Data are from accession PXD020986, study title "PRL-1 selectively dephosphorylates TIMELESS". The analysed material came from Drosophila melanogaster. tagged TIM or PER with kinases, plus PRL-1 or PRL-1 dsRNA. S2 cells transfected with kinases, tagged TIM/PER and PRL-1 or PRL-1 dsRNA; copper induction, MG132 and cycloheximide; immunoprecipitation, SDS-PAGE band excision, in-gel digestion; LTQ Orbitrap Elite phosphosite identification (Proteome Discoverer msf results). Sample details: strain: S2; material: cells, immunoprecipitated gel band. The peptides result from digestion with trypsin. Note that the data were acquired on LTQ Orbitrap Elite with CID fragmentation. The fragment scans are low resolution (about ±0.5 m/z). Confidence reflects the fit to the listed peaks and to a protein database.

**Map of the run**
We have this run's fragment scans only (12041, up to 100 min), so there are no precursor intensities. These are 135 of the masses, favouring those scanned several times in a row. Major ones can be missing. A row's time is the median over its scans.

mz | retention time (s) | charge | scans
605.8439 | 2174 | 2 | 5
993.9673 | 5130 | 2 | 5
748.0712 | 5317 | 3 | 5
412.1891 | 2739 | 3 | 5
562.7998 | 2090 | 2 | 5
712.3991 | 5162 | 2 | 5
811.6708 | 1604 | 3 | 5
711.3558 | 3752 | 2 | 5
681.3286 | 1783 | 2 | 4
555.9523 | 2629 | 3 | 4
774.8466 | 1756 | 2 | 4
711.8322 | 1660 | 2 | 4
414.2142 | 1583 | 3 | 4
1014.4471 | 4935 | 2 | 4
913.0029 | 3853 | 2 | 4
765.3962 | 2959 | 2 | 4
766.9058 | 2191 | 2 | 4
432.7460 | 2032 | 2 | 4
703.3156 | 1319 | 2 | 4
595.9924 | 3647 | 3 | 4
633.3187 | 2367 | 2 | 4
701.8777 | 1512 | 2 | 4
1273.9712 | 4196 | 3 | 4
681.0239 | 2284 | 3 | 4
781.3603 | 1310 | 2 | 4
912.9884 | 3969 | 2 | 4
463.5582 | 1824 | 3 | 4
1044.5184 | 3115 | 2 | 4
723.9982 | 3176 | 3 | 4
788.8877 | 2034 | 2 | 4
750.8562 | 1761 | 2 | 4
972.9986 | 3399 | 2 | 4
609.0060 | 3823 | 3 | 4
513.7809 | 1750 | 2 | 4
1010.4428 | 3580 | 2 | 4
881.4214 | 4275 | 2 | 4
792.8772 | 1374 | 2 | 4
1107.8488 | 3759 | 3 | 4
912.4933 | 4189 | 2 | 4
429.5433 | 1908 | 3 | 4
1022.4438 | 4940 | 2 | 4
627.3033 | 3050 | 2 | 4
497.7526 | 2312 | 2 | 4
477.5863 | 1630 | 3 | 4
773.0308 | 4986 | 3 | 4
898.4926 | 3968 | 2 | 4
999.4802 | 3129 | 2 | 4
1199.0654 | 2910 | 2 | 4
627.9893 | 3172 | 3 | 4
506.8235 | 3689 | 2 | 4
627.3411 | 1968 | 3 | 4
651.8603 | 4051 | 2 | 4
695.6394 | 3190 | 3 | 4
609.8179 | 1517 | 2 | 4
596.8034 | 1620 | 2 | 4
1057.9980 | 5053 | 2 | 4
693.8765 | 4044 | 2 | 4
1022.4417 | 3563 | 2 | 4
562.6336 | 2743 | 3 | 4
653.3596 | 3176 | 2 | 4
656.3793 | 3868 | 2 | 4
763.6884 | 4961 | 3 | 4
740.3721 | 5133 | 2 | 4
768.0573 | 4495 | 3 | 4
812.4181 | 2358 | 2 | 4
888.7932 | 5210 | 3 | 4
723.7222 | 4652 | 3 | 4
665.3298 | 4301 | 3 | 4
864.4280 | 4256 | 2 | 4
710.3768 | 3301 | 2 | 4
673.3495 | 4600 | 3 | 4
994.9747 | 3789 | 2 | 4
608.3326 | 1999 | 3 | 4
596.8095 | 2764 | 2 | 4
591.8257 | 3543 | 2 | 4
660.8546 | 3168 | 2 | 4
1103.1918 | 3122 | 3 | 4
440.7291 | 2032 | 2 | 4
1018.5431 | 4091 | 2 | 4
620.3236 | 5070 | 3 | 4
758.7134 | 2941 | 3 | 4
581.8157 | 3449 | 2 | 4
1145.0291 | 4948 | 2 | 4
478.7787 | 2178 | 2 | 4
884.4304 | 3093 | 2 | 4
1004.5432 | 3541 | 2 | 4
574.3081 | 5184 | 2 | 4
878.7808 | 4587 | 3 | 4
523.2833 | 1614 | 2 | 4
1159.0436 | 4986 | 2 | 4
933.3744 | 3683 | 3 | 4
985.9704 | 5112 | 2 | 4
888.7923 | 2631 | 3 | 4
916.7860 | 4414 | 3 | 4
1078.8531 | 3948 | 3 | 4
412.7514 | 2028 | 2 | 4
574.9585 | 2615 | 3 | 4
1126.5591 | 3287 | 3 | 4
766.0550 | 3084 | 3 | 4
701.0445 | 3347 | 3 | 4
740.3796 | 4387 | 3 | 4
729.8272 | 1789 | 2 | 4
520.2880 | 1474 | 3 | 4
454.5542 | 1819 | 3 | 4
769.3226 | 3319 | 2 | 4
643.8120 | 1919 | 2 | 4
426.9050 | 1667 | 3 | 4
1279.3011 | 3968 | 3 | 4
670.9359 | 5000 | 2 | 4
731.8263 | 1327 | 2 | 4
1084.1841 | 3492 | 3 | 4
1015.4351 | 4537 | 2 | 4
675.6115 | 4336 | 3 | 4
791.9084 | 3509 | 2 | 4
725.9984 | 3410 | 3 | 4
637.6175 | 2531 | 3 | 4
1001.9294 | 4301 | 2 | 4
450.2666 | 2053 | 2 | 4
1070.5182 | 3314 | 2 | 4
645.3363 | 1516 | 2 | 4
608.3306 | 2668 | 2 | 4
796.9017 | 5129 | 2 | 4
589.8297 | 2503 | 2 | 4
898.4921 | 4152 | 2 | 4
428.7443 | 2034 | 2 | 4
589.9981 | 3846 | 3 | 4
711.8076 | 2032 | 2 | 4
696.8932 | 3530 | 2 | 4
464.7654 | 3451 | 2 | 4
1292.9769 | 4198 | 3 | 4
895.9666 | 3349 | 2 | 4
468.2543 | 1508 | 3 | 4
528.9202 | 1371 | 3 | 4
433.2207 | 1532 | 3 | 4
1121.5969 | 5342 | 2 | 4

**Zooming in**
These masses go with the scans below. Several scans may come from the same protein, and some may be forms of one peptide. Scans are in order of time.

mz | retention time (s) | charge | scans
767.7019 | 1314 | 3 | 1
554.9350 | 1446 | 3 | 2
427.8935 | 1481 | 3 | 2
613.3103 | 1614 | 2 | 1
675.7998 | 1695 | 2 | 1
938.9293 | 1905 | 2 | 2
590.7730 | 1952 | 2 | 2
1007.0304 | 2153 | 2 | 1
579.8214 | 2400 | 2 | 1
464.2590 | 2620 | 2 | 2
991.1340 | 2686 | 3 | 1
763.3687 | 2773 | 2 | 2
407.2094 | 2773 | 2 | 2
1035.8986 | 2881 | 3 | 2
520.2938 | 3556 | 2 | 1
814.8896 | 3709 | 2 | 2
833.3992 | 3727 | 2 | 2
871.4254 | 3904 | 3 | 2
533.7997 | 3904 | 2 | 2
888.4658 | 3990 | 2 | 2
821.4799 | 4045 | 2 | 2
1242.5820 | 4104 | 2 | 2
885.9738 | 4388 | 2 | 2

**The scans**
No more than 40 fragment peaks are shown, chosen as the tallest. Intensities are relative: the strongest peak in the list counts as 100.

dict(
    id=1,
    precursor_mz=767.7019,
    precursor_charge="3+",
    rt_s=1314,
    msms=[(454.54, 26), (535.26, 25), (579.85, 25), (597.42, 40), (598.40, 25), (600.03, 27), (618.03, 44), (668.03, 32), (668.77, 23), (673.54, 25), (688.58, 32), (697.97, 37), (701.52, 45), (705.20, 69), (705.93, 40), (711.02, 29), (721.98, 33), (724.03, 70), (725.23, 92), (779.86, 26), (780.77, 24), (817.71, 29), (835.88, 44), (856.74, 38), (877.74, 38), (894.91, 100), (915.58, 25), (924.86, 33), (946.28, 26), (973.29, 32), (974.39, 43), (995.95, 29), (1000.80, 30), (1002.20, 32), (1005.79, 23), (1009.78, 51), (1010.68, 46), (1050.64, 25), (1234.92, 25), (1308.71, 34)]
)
Best candidate: LGNQTHQNSSPSGHISSDVAHK (90%)
Protein: G/T mismatch-specific thymine DNA glycosylase (Tdg, Q9V4D8)
Fragment assignments: 894.91 -> y17++ | 705.20 -> y14++ | 1009.78 -> b20++ | 618.03 -> y12++ | 974.39 -> b19++ | 856.74 -> y8 | 1308.71 -> b13 | 924.86 -> b18++ | 711.02 -> y20+++ | 454.54 -> y4 | 779.86 -> b15++ | 915.58 -> b18-H2O++ | 1050.64 -> y10 | 673.54 -> b20+++

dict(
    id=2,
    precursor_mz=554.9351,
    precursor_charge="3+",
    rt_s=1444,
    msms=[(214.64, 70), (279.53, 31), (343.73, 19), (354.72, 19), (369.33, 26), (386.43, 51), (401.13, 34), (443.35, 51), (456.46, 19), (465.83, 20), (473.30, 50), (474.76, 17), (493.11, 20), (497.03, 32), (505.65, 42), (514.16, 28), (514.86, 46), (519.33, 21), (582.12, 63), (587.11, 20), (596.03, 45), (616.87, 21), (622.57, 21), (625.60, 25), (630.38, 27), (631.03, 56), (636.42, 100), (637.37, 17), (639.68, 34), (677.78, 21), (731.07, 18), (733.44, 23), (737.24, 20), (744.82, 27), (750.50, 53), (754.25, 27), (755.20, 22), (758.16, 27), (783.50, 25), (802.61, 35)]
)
Best candidate: RRDEEGGINYSPGGR (99%)
Protein: La-related protein Larp4B (Larp4B, Q9I7T7)
Fragment assignments: 636.42 -> y6 | 214.64 -> b3++ | 750.50 -> y7 | 386.43 -> y4 | 473.30 -> y5 | 596.03 -> b10++ | 639.68 -> b11++ | 401.13 -> b7++ | 279.53 -> b4++ | 630.38 -> b11-H2O++ | 744.82 -> b14++ or y14-H2O++ | 754.25 -> y14++ | 369.33 -> y4-NH3 | 587.11 -> b10-H2O++ | 637.37 -> y6 isotope

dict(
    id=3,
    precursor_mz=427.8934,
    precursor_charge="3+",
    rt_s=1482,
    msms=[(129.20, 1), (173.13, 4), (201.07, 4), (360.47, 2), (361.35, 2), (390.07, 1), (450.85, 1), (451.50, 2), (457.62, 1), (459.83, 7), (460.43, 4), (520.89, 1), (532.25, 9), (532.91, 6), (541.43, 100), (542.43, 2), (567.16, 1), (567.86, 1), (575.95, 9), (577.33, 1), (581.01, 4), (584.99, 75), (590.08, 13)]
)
Best candidate: LSYAQVAQHHK (98%)
Protein: La-related protein Larp4B (Larp4B, Q9I7T7)
Fragment assignments: 541.43 -> y9++ | 584.99 -> y10++ | 532.25 -> y4-NH3 | 575.95 -> y10-H2O++ | 459.83 -> y8++ | 201.07 -> b2 | 173.13 -> a2 | 361.35 -> y9+++

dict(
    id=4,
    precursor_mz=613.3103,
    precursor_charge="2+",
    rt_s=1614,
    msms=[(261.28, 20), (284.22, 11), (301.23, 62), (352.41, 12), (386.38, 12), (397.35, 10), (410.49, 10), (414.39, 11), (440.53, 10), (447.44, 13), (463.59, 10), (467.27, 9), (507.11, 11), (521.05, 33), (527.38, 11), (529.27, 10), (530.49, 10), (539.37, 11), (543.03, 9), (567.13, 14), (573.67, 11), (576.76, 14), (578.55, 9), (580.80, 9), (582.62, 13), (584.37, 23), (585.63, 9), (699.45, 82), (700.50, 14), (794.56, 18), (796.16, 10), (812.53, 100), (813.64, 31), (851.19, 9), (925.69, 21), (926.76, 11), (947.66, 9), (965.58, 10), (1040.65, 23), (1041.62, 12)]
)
Best candidate: GQDIIDHSVGGK (99%)
Protein: G/T mismatch-specific thymine DNA glycosylase (Tdg, Q9V4D8)
Fragment assignments: 812.53 -> y8 | 699.45 -> y7 | 301.23 -> b3 | 521.05 -> y10++ | 813.64 -> y8 isotope | 1040.65 -> y10 | 584.37 -> y6 | 925.69 -> y9 | 261.28 -> y3 | 794.56 -> y8-H2O | 700.50 -> y7 isotope | 447.44 -> y5 | 1041.62 -> y10 isotope | 386.38 -> a4 | 284.22 -> b3-NH3 | 414.39 -> b4 | 527.38 -> b5 | 926.76 -> y9 isotope | 965.58 -> b9 | 397.35 -> b4-NH3 | 463.59 -> y9++ | 947.66 -> b9-H2O

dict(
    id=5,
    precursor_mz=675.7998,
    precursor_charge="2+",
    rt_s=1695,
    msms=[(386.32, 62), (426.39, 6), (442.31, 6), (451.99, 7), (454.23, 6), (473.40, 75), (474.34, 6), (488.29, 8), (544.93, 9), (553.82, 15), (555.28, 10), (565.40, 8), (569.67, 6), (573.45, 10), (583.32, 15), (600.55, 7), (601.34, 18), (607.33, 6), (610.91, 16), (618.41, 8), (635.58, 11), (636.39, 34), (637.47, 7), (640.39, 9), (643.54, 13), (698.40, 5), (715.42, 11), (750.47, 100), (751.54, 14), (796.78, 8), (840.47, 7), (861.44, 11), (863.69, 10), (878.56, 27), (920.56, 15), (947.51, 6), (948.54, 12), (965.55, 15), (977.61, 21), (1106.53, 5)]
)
Compared with scan 2, the neutral mass is about 312.20 Da lighter. Recurring here: that scan's y4, y5, y6 and y7.
Best candidate: DEEGGINYSPGGR (99%)
Protein: La-related protein Larp4B (Larp4B, Q9I7T7)
Fragment assignments: 750.47 -> y7 | 473.40 -> y5 | 386.32 -> y4 | 636.39 -> y6 | 878.56 -> b8 | 977.61 -> y10 | 601.34 -> b6 | 965.55 -> b9 | 583.32 -> b6-H2O | 920.56 -> y9 | 553.82 -> y11++ | 751.54 -> y7 isotope | 948.54 -> b9-NH3 | 861.44 -> b8-NH3 | 715.42 -> b7 | 863.69 -> y8 | 544.93 -> y11-H2O++ | 488.29 -> b5 | 451.99 -> y9-H2O++ | 637.47 -> y6 isotope | 947.51 -> b9-H2O | 474.34 -> y5 isotope | 1106.53 -> y11 | 698.40 -> b7-NH3

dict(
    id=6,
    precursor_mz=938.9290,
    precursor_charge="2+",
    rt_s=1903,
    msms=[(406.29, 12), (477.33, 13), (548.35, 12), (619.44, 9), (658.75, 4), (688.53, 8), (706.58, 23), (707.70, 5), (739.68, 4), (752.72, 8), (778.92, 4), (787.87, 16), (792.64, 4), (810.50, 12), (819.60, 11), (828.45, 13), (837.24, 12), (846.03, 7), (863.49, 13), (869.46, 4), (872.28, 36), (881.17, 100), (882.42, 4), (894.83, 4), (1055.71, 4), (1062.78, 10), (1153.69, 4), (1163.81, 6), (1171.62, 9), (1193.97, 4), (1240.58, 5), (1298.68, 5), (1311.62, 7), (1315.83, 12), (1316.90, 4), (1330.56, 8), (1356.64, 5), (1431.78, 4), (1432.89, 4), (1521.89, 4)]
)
Best candidate: SVATSTS(+79.97)TENLSAAATASK (80%) / SVATS(+79.97)TSTENLSAAATASK (10%)
These differ only in where the modification sits.
Protein: La-related protein Larp4B (Larp4B, Q9I7T7)
Fragment assignments for the leading candidate: 706.58 -> y8 | 477.33 -> y5 | 406.29 -> y4 | 837.24 -> y17-H2O++ | 548.35 -> y6 | 810.50 -> y16++ | 819.60 -> y9 | 1062.78 -> y11 | 1171.62 -> b11 | 619.44 -> y7 | 1330.56 -> y13 | 688.53 -> y8-H2O | 1311.62 -> b13-H2O | 846.03 -> y17++ | 1163.81 -> y12 | 707.70 -> y8 isotope | 1240.58 -> b12-H2O | 1432.89 -> y14 isotope | 1153.69 -> b11-H2O | 1431.78 -> y14 | 1521.89 -> y16-H3PO4

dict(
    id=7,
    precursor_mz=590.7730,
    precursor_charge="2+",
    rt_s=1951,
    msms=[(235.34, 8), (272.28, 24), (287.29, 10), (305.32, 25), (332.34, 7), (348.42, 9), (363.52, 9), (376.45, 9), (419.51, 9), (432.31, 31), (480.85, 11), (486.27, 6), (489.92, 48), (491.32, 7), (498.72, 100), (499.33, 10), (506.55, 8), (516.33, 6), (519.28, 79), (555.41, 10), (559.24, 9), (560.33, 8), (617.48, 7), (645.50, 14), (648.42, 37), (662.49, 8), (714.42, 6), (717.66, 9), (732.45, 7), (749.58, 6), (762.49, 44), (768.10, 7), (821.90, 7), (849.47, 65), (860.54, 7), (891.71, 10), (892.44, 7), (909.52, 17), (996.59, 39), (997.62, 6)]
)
Best candidate: ALFSNESC(+57.02)PR (99%)
Protein: La-related protein Larp4B (Larp4B, Q9I7T7)
Fragment assignments: 498.72 -> y8++ | 519.28 -> y4 | 849.47 -> y7 | 489.92 -> y8-H2O++ | 762.49 -> y6 | 996.59 -> y8 | 648.42 -> y5 | 432.31 -> y3 | 272.28 -> y2 | 909.52 -> b8 | 645.50 -> b6-NH3 | 555.41 -> y9++ | 419.51 -> b4 | 662.49 -> b6 | 892.44 -> b8-NH3 | 332.34 -> b3 | 732.45 -> b7-NH3 | 749.58 -> b7 | 516.33 -> b5-NH3 | 997.62 -> y8 isotope

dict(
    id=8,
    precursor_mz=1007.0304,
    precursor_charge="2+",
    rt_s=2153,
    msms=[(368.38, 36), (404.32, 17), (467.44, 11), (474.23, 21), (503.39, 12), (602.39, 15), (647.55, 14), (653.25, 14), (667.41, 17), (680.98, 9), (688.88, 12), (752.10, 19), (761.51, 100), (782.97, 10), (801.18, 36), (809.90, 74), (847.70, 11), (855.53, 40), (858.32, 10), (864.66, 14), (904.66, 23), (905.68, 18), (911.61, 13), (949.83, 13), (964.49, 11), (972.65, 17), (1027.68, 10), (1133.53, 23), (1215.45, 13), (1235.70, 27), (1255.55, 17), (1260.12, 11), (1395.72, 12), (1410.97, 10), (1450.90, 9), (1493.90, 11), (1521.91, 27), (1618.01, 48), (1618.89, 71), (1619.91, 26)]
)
Best candidate: PAGGLPATNTTQGSSAVVVSAK (90%)
Protein: La-related protein Larp4B (Larp4B, Q9I7T7)
Fragment assignments: 809.90 -> y17++ | 1618.01 -> y17 | 368.38 -> a5 | 1235.70 -> b14-H2O | 904.66 -> y10 | 1133.53 -> y12 | 752.10 -> y16-H2O++ | 404.32 -> y4 | 602.39 -> y6 | 647.55 -> b8-H2O | 503.39 -> y5 | 847.70 -> y9 | 964.49 -> b11-NH3 | 1493.90 -> b17-NH3

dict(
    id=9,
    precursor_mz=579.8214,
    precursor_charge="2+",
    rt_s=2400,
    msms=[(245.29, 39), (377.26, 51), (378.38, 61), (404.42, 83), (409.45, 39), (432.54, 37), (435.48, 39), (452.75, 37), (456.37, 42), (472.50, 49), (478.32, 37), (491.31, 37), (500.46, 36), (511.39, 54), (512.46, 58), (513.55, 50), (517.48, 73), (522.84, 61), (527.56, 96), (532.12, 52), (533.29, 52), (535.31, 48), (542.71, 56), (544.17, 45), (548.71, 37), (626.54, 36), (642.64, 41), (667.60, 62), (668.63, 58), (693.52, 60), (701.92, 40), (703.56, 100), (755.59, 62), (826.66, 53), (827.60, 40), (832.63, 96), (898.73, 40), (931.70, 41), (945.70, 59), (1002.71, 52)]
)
Best candidate: (+57.02)-RLEWIAASR (60%) / RLE(+57.02)WIAASR (10%)
These differ only in where the modification sits.
Fragment assignments for the leading candidate: 703.56 -> y6 | 832.63 -> y7 | 404.42 -> y4 | 517.48 -> y5 | 755.59 -> b5 | 945.70 -> y8 | 826.66 -> b6 | 456.37 -> b3

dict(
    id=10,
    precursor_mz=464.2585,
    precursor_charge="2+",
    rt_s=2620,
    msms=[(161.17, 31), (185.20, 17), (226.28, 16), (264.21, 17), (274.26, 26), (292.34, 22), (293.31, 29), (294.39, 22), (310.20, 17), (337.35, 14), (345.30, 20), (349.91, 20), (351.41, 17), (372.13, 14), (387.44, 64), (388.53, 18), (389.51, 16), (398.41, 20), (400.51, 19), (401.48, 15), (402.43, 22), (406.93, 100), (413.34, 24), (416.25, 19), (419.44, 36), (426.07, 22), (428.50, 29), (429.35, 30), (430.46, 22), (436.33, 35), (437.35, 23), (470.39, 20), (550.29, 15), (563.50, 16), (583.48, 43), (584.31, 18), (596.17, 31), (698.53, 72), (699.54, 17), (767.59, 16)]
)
Best candidate: no confident match

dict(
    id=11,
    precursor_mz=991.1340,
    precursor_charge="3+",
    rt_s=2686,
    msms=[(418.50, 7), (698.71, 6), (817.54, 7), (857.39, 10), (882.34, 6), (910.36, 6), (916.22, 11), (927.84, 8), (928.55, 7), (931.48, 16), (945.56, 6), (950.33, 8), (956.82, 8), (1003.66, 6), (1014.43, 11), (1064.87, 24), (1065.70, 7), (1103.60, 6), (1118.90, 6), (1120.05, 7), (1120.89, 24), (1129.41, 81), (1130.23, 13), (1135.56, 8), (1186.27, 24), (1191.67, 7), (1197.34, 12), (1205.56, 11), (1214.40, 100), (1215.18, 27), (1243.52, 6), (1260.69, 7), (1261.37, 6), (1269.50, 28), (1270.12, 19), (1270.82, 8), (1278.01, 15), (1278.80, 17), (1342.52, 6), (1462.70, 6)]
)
Best candidate: SSNQQGIETSNIHLANSSTANNWVENR (99%)
Protein: La-related protein Larp4B (Larp4B, Q9I7T7)
Fragment assignments: 1214.40 -> y22++ | 1129.41 -> y20++ | 1064.87 -> y19++ | 931.48 -> y7 | 1278.01 -> y23++ or b24++ | 1014.43 -> b10-H2O or y18++ | 1205.56 -> y22-NH3++ or y22-H2O++ | 857.39 -> y15++ | 1260.69 -> y11-NH3 | 817.54 -> y6 | 1120.05 -> y20-H2O++ | 928.55 -> b9-NH3 | 1103.60 -> y9 | 698.71 -> b13++ | 1462.70 -> y13 | 882.34 -> b17-H2O++ | 945.56 -> b9

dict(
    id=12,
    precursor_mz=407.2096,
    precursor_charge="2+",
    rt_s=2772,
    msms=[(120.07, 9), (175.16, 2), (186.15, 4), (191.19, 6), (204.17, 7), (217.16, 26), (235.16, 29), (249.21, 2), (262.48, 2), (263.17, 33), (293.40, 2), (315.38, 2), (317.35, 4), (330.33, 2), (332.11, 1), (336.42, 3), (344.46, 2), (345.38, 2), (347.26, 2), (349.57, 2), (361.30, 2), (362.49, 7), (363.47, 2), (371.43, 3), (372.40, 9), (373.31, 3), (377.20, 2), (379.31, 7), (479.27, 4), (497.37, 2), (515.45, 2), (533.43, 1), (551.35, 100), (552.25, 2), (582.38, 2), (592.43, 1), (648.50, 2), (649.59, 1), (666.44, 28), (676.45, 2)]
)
Best candidate: FDFSIGK (95%)
Protein: Brahma associated protein 155 kDa (mor, Q9VF03)
Fragment assignments: 551.35 -> y5 | 263.17 -> b2 | 235.16 -> a2 | 666.44 -> y6 | 204.17 -> y2 | 186.15 -> y2-H2O | 317.35 -> y3 | 479.27 -> b4-H2O | 582.38 -> a5 | 648.50 -> y6-H2O | 552.25 -> y5 isotope

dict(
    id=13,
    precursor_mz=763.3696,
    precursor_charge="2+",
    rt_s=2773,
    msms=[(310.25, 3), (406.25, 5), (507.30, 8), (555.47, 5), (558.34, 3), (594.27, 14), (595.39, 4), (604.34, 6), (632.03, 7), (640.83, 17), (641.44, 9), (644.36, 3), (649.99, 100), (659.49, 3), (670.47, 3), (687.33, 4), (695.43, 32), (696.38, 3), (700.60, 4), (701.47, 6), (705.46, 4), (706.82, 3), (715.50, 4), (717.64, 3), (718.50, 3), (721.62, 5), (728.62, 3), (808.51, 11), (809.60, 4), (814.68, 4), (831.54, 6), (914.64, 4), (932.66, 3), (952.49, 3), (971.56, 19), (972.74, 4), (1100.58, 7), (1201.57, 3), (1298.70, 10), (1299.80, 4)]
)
Best candidate: LNPTEYLTSTAC(+57.02)R (99%)
Protein: Brahma associated protein 155 kDa (mor, Q9VF03)
Fragment assignments: 649.99 -> y11++ | 695.43 -> y6 | 971.56 -> y8 | 640.83 -> y11-H2O++ | 594.27 -> y5 | 808.51 -> y7 | 1298.70 -> y11 | 507.30 -> y4 | 1100.58 -> y9 | 831.54 -> b7 | 701.47 -> b6-NH3 | 406.25 -> y3 | 555.47 -> b5 | 595.39 -> y5 isotope | 914.64 -> b8-H2O | 809.60 -> y7 isotope | 972.74 -> y8 isotope | 1299.80 -> y11 isotope | 696.38 -> y6 isotope | 932.66 -> b8 | 718.50 -> b6 | 706.82 -> y12++ | 1201.57 -> y10

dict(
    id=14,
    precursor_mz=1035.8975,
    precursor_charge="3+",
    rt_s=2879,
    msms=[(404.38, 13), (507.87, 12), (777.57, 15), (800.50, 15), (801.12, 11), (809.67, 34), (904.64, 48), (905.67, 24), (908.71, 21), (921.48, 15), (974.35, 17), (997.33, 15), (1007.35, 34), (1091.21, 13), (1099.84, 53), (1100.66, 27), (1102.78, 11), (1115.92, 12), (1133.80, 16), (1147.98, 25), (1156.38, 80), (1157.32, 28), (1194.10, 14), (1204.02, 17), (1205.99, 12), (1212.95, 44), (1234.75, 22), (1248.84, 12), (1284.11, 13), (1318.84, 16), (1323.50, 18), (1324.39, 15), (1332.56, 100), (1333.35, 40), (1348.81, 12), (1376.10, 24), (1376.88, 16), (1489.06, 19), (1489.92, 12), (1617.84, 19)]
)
Compared with scan 8, the neutral mass is about 1092.62 Da heavier. The peaks in common include scan 8's y4, y10, y12, y17 and y17++.
Best candidate: VAGGASPAALIGKPAGGLPATNTTQGSSAVVVSAK (90%)
Protein: La-related protein Larp4B (Larp4B, Q9I7T7)
Fragment assignments: 1332.56 -> y29++ | 1156.38 -> y25++ | 1099.84 -> y24++ | 904.64 -> y10 | 1212.95 -> y26++ | 1007.35 -> y22++ | 809.67 -> y17++ | 1376.10 -> y30++ or b17 | 905.67 -> y10 isotope | 1234.75 -> y13 | 908.71 -> b11 | 1489.06 -> b18 | 1617.84 -> y17 | 1323.50 -> y29-H2O++ | 1204.02 -> y26-H2O++ | 1133.80 -> y12 | 1318.84 -> b16 | 777.57 -> b10-H2O | 1284.11 -> y28++ | 404.38 -> y4 | 1489.92 -> b18 isotope | 1348.81 -> y14

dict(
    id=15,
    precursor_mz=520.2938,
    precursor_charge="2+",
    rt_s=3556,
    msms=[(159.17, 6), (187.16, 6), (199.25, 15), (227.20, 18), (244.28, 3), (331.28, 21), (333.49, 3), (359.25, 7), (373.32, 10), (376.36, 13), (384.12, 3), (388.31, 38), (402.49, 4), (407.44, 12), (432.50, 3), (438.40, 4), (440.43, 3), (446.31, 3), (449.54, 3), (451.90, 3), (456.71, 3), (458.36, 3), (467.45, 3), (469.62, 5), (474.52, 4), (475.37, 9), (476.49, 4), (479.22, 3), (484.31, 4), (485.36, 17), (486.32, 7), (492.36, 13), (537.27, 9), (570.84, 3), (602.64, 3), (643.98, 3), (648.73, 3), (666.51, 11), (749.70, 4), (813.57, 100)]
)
Best candidate: LIFEVFSGK (99%)
Protein: G/T mismatch-specific thymine DNA glycosylase (Tdg, Q9V4D8)
Fragment assignments: 813.57 -> y7 | 227.20 -> b2 | 485.36 -> b4-H2O | 199.25 -> a2 | 407.44 -> y7++ | 666.51 -> y6 | 475.37 -> a4 | 537.27 -> y5 | 486.32 -> b4-H2O isotope | 187.16 -> y2-NH3 | 438.40 -> y4 | 749.70 -> b6 | 602.64 -> b5

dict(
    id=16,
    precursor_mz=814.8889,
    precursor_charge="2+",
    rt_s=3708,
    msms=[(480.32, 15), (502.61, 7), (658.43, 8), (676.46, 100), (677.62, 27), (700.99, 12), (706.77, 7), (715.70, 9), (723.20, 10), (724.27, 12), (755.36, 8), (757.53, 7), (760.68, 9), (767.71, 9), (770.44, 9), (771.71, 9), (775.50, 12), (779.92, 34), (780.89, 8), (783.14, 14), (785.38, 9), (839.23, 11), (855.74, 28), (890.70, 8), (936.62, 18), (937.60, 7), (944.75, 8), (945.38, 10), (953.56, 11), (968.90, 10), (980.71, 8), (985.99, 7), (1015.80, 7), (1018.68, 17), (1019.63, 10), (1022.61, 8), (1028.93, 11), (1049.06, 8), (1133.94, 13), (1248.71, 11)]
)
Best candidate: YAFNDENVPVWFK (90%)
Protein: Putative rRNA methyltransferase (dSpb1, Q9VXK5)
Fragment assignments: 676.46 -> y5 | 677.62 -> y5 isotope | 1018.68 -> y8 | 480.32 -> y3 | 775.50 -> y6 | 953.56 -> b8 | 1019.63 -> y8 isotope | 658.43 -> y5-H2O | 757.53 -> y6-H2O

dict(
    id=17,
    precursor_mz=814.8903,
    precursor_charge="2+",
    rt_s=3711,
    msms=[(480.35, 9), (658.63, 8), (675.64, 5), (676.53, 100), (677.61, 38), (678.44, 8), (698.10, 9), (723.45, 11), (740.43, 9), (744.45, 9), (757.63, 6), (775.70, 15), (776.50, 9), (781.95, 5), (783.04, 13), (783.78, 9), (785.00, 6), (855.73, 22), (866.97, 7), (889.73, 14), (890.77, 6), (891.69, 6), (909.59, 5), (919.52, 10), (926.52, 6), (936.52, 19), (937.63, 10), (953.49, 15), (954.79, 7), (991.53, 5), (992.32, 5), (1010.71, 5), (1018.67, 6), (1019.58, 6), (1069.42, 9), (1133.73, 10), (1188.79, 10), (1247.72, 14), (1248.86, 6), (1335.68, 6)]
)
Same precursor as scan 16 and at about the same time. Shared peaks include that scan's b8, y3, y5, y6 and y8.
Best candidate: YAFNDENVPVWFK (99%)
Protein: Putative rRNA methyltransferase (dSpb1, Q9VXK5)
Fragment assignments: 676.53 -> y5 | 677.61 -> y5 isotope | 936.52 -> b8-NH3 | 775.70 -> y6 | 953.49 -> b8 | 1247.72 -> y10 | 889.73 -> y7 | 723.45 -> b6-NH3 | 937.63 -> b8-NH3 isotope | 1133.73 -> y9 | 740.43 -> b6 | 698.10 -> y11++ | 480.35 -> y3 | 658.63 -> y5-H2O | 890.77 -> y7 isotope | 1018.67 -> y8 | 1335.68 -> b11 | 1248.86 -> y10 isotope | 757.63 -> y6-H2O

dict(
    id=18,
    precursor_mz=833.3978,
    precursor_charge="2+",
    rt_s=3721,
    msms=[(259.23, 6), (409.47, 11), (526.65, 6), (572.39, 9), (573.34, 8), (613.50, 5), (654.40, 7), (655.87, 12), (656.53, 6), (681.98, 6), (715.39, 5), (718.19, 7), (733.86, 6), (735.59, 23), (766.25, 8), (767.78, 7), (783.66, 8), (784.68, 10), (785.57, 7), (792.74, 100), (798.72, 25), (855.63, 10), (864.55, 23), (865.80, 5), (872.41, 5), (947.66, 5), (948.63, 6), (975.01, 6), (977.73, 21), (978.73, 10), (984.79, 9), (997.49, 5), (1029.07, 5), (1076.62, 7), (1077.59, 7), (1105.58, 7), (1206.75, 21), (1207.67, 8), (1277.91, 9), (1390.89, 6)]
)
Best candidate: QM(+15.99)LATQLEYYFSR (99%)
Protein: La-related protein Larp4B (Larp4B, Q9I7T7)
Fragment assignments: 864.55 -> y6 | 735.59 -> y5 | 1206.75 -> y9 | 977.73 -> y7 | 409.47 -> y3 | 978.73 -> y7 isotope | 784.68 -> b7-H2O | 572.39 -> y4 | 1277.91 -> y10 | 1207.67 -> y9 isotope | 1076.62 -> b9-H2O | 1105.58 -> y8 | 259.23 -> b2-NH3 | 1390.89 -> y11

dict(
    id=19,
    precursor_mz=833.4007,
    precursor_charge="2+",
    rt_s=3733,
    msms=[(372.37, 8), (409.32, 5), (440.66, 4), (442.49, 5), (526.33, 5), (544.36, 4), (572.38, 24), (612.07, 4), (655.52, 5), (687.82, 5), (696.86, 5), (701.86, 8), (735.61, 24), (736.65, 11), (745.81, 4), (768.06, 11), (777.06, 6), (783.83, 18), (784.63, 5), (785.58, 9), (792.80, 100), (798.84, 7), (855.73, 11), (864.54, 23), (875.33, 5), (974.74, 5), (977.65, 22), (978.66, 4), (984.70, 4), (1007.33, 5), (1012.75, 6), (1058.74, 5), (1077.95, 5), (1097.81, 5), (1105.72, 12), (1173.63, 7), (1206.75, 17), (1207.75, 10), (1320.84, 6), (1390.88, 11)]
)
Same precursor as scan 18 and at about the same time. The peaks in common include that scan's y3, y4, y5, y6, y7, y8, y9 and y11.
Best candidate: QM(+15.99)LATQLEYYFSR (99%)
Protein: La-related protein Larp4B (Larp4B, Q9I7T7)
Fragment assignments: 735.61 -> y5 | 572.38 -> y4 | 864.54 -> y6 | 977.65 -> y7 | 1206.75 -> y9 | 1105.72 -> y8 | 1390.88 -> y11 | 736.65 -> y5 isotope | 1207.75 -> y9 isotope | 785.58 -> b7-NH3 | 372.37 -> b3-NH3 | 409.32 -> y3 | 442.49 -> b4-H2O | 544.36 -> b5-NH3 | 978.66 -> y7 isotope

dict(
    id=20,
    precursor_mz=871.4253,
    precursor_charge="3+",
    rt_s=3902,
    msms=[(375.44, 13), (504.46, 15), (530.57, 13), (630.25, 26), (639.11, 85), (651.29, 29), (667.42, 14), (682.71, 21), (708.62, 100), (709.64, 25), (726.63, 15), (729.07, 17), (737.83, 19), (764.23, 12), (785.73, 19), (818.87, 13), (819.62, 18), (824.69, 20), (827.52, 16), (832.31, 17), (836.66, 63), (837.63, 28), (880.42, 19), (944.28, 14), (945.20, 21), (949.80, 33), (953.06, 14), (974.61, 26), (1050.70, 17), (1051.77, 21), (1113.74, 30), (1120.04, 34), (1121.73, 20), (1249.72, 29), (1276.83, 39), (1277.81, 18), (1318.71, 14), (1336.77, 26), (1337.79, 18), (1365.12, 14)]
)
Best candidate: KDGSPNIDFFQSPETLQGFESIR (99%)
Protein: Brahma associated protein 155 kDa (mor, Q9VF03)
Fragment assignments: 708.62 -> y6 | 639.11 -> y11++ | 836.66 -> y7 | 1276.83 -> y11 | 949.80 -> y8 | 1249.72 -> b11 | 837.63 -> y7 isotope | 974.61 -> b9 | 1336.77 -> b12 | 709.64 -> y6 isotope | 682.71 -> y12++ | 1121.73 -> b10 | 1337.79 -> b12 isotope | 1277.81 -> y11 isotope | 1050.70 -> y9 | 827.52 -> b8 | 504.46 -> y4 | 953.06 -> b17++ | 944.28 -> b17-H2O++ | 375.44 -> y3

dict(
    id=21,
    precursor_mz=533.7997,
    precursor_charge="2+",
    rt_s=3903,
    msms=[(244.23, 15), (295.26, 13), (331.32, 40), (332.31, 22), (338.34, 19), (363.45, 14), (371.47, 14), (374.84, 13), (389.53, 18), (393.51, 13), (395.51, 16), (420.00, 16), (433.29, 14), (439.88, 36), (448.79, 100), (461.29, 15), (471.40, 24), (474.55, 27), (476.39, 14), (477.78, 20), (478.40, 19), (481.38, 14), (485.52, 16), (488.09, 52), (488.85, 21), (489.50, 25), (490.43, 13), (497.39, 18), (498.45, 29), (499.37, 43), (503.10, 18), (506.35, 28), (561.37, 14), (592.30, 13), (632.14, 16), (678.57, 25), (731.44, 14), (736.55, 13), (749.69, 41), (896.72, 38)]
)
Best candidate: GIFASLFSPK (99%)
Protein: G patch domain-containing protein 1 homolog (CG8833, Q9VUA0)
Fragment assignments: 448.79 -> y8++ | 749.69 -> y7 | 331.32 -> y3 | 896.72 -> y8 | 678.57 -> y6 | 478.40 -> y4 | 389.53 -> b4 | 244.23 -> y2 | 476.39 -> b5 | 371.47 -> b4-H2O | 736.55 -> b7

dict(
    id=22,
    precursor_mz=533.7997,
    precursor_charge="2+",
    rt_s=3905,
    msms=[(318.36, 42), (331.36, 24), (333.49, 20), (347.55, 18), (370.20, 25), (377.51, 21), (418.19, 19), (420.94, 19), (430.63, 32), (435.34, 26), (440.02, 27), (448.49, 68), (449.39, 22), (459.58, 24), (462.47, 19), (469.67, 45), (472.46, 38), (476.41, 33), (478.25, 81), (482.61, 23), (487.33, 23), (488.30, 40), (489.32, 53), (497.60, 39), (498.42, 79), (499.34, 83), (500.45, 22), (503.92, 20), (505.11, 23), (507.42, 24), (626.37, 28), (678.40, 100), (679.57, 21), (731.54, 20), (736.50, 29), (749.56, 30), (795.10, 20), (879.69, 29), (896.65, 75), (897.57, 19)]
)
Same precursor as scan 21 and at about the same time. Shared peaks include that scan's b5, b7, y3, y4, y6, y7 and y8.
Best candidate: GIFASLFSPK (99%)
Protein: G patch domain-containing protein 1 homolog (CG8833, Q9VUA0)
Fragment assignments: 678.40 -> y6 | 478.25 -> y4 | 896.65 -> y8 | 318.36 -> b3 | 476.41 -> b5 | 749.56 -> y7 | 736.50 -> b7 | 331.36 -> y3 | 679.57 -> y6 isotope | 731.54 -> y7-H2O | 897.57 -> y8 isotope

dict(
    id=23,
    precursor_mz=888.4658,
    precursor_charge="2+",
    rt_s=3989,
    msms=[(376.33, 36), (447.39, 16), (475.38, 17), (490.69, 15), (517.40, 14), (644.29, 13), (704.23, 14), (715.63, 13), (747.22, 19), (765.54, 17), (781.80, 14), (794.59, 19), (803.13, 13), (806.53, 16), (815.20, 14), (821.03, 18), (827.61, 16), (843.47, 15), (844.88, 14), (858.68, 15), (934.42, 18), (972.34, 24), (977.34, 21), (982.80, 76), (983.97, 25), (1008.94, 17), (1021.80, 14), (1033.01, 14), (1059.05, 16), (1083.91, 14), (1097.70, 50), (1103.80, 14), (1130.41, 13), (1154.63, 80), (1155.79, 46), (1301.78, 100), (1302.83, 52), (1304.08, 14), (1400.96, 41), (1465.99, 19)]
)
Best candidate: M(+15.99)DLVFGDPAVVVAAVEK (99%)
Protein: La-related protein Larp4B (Larp4B, Q9I7T7)
Fragment assignments: 1301.78 -> y13 | 1154.63 -> y12 | 982.80 -> y10 | 1302.83 -> y13 isotope | 1097.70 -> y11 | 1155.79 -> y12 isotope | 1400.96 -> y14 | 376.33 -> b3 | 983.97 -> y10 isotope | 794.59 -> b7 | 475.38 -> b4 | 447.39 -> a4 | 815.20 -> y16++ | 517.40 -> y5 | 715.63 -> y7

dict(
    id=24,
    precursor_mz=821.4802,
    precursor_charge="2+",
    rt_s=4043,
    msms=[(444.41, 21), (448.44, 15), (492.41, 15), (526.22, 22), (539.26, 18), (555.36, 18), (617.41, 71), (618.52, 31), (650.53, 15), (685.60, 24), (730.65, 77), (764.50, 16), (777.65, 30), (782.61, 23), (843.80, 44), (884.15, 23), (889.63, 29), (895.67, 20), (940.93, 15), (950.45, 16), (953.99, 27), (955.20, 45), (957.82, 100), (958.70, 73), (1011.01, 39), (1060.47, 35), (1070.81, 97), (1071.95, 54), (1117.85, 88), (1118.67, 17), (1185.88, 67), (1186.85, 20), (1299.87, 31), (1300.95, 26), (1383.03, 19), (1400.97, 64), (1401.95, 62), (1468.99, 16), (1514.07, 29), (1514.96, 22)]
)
Best candidate: KLTNDINLITEVLR (99%)
Protein: La-related protein Larp4B (Larp4B, Q9I7T7)
Fragment assignments: 957.82 -> y8 | 1070.81 -> y9 | 730.65 -> y6 | 958.70 -> y8 isotope | 617.41 -> y5 | 1185.88 -> y10 | 1400.97 -> y12 | 1401.95 -> y12 isotope | 1071.95 -> y9 isotope | 843.80 -> y7 | 1299.87 -> y11 | 618.52 -> y5 isotope | 1514.07 -> y13 | 1300.95 -> y11 isotope | 685.60 -> b6 | 782.61 -> b7-NH3 | 1514.96 -> y13 isotope | 1186.85 -> y10 isotope | 895.67 -> b8-NH3 | 1383.03 -> y12-H2O | 650.53 -> y11++

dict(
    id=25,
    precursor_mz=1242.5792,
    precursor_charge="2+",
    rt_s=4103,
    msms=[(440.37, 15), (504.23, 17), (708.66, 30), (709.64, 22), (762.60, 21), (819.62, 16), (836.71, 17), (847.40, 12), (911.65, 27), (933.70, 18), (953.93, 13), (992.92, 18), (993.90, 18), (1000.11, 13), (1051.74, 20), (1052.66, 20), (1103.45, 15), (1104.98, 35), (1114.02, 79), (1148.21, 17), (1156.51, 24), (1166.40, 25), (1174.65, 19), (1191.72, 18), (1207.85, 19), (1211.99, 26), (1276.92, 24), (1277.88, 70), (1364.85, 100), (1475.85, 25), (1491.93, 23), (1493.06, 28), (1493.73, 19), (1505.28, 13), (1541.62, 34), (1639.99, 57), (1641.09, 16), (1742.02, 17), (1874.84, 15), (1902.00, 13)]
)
Compared with scan 20, the neutral mass is about 128.11 Da lighter. The peaks in common include that scan's y4, y6, y7 and y11.
Best candidate: DGSPNIDFFQSPETLQGFESIR (90%)
Protein: Brahma associated protein 155 kDa (mor, Q9VF03)
Fragment assignments: 708.66 -> y6 | 1276.92 -> y11 | 1491.93 -> y13 | 1191.72 -> b11-NH3 | 504.23 -> y4 | 836.71 -> y7 | 819.62 -> y7-NH3

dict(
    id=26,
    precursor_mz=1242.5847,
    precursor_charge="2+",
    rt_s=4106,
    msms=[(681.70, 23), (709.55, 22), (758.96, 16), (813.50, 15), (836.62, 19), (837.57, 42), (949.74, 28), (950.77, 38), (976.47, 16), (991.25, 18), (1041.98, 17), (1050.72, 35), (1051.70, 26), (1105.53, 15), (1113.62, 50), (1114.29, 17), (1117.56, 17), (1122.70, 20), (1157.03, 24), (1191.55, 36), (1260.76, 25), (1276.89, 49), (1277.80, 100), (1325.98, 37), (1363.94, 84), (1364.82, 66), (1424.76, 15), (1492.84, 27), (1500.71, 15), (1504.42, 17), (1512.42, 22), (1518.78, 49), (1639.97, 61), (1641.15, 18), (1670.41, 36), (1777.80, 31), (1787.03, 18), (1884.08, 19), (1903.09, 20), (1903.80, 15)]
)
Relative to scan 20, the neutral mass is about 128.10 Da lighter. The peaks in common include scan 20's y7, y8, y9 and y11.
Best candidate: DGSPNIDFFQSPETLQGFESIR (90%)
Protein: Brahma associated protein 155 kDa (mor, Q9VF03)
Fragment assignments: 1363.94 -> y12 | 1364.82 -> y12 isotope | 1276.89 -> y11 | 1050.72 -> y9 | 949.74 -> y8 | 1051.70 -> y9 isotope | 1157.03 -> y20++ | 836.62 -> y7 | 1884.08 -> y16-NH3 | 976.47 -> b9-NH3

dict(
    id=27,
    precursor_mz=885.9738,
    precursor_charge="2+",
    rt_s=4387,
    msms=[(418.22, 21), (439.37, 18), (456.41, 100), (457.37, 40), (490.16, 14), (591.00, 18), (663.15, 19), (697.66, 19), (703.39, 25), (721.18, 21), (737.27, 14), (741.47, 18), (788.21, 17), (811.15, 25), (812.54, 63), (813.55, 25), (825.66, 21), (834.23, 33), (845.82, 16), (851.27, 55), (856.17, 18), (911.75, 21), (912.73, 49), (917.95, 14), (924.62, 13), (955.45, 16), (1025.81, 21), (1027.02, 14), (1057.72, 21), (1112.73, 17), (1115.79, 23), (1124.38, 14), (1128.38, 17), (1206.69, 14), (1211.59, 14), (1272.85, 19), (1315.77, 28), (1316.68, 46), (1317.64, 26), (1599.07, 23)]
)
Best candidate: SLC(+57.02)GLESLVDQIPAIR (90%)
Protein: G/T mismatch-specific thymine DNA glycosylase (Tdg, Q9V4D8)
Fragment assignments: 456.41 -> y4 | 812.54 -> y7 | 457.37 -> y4 isotope | 1315.77 -> b12 | 813.55 -> y7 isotope | 418.22 -> b4 | 911.75 -> y8 | 697.66 -> y6 | 439.37 -> y4-NH3

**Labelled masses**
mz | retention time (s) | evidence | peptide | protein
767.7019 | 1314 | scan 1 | LGNQTHQNSSPSGHISSDVAHK | Tdg
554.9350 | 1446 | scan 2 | RRDEEGGINYSPGGR | Larp4B
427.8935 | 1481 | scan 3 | LSYAQVAQHHK | Larp4B
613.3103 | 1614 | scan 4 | GQDIIDHSVGGK | Tdg
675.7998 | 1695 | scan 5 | DEEGGINYSPGGR | Larp4B
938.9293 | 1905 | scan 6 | SVATSTS(+79.97)TENLSAAATASK (site uncertain) | Larp4B
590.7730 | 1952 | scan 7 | ALFSNESC(+57.02)PR | Larp4B
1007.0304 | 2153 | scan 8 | PAGGLPATNTTQGSSAVVVSAK | Larp4B
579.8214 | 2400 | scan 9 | (+57.02)-RLEWIAASR (uncertain) | -
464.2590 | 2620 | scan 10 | unassigned | -
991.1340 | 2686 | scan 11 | SSNQQGIETSNIHLANSSTANNWVENR | Larp4B
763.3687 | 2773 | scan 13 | LNPTEYLTSTAC(+57.02)R | mor
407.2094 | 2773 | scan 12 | FDFSIGK | mor
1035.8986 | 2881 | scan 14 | VAGGASPAALIGKPAGGLPATNTTQGSSAVVVSAK | Larp4B
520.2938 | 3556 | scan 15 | LIFEVFSGK | Tdg
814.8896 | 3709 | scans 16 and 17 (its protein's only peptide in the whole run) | YAFNDENVPVWFK | dSpb1 (rests on one peptide)
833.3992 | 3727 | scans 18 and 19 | QM(+15.99)LATQLEYYFSR | Larp4B
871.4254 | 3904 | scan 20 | KDGSPNIDFFQSPETLQGFESIR | mor
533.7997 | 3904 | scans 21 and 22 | GIFASLFSPK | CG8833
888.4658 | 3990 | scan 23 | M(+15.99)DLVFGDPAVVVAAVEK | Larp4B
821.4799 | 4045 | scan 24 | KLTNDINLITEVLR | Larp4B
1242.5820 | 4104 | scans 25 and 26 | DGSPNIDFFQSPETLQGFESIR | mor
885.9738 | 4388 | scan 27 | SLC(+57.02)GLESLVDQIPAIR | Tdg

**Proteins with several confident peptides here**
- Scans 1, 4, 15 and 27: 4 peptides of G/T mismatch-specific thymine DNA glycosylase (Tdg, Q9V4D8). These scans cover residues 887-895, 1099-1110 and 1419-1456 of its 1738 residues.
- Scans 2, 3, 5, 6, 7, 8, 11, 14, 18, 19, 23 and 24: 11 peptides of La-related protein Larp4B (Larp4B, Q9I7T7). These scans cover residues 270-282, 314-327, 366-375, 840-854, 1131-1157, 1364-1393, 1420-1436 and 1448-1482 of its 1531 residues.
- Scans 12, 13, 20, 25 and 26: 4 peptides of Brahma associated protein 155 kDa (mor, Q9VF03). These scans cover residues 8-30, 113-119 and 501-513 of its 1209 residues.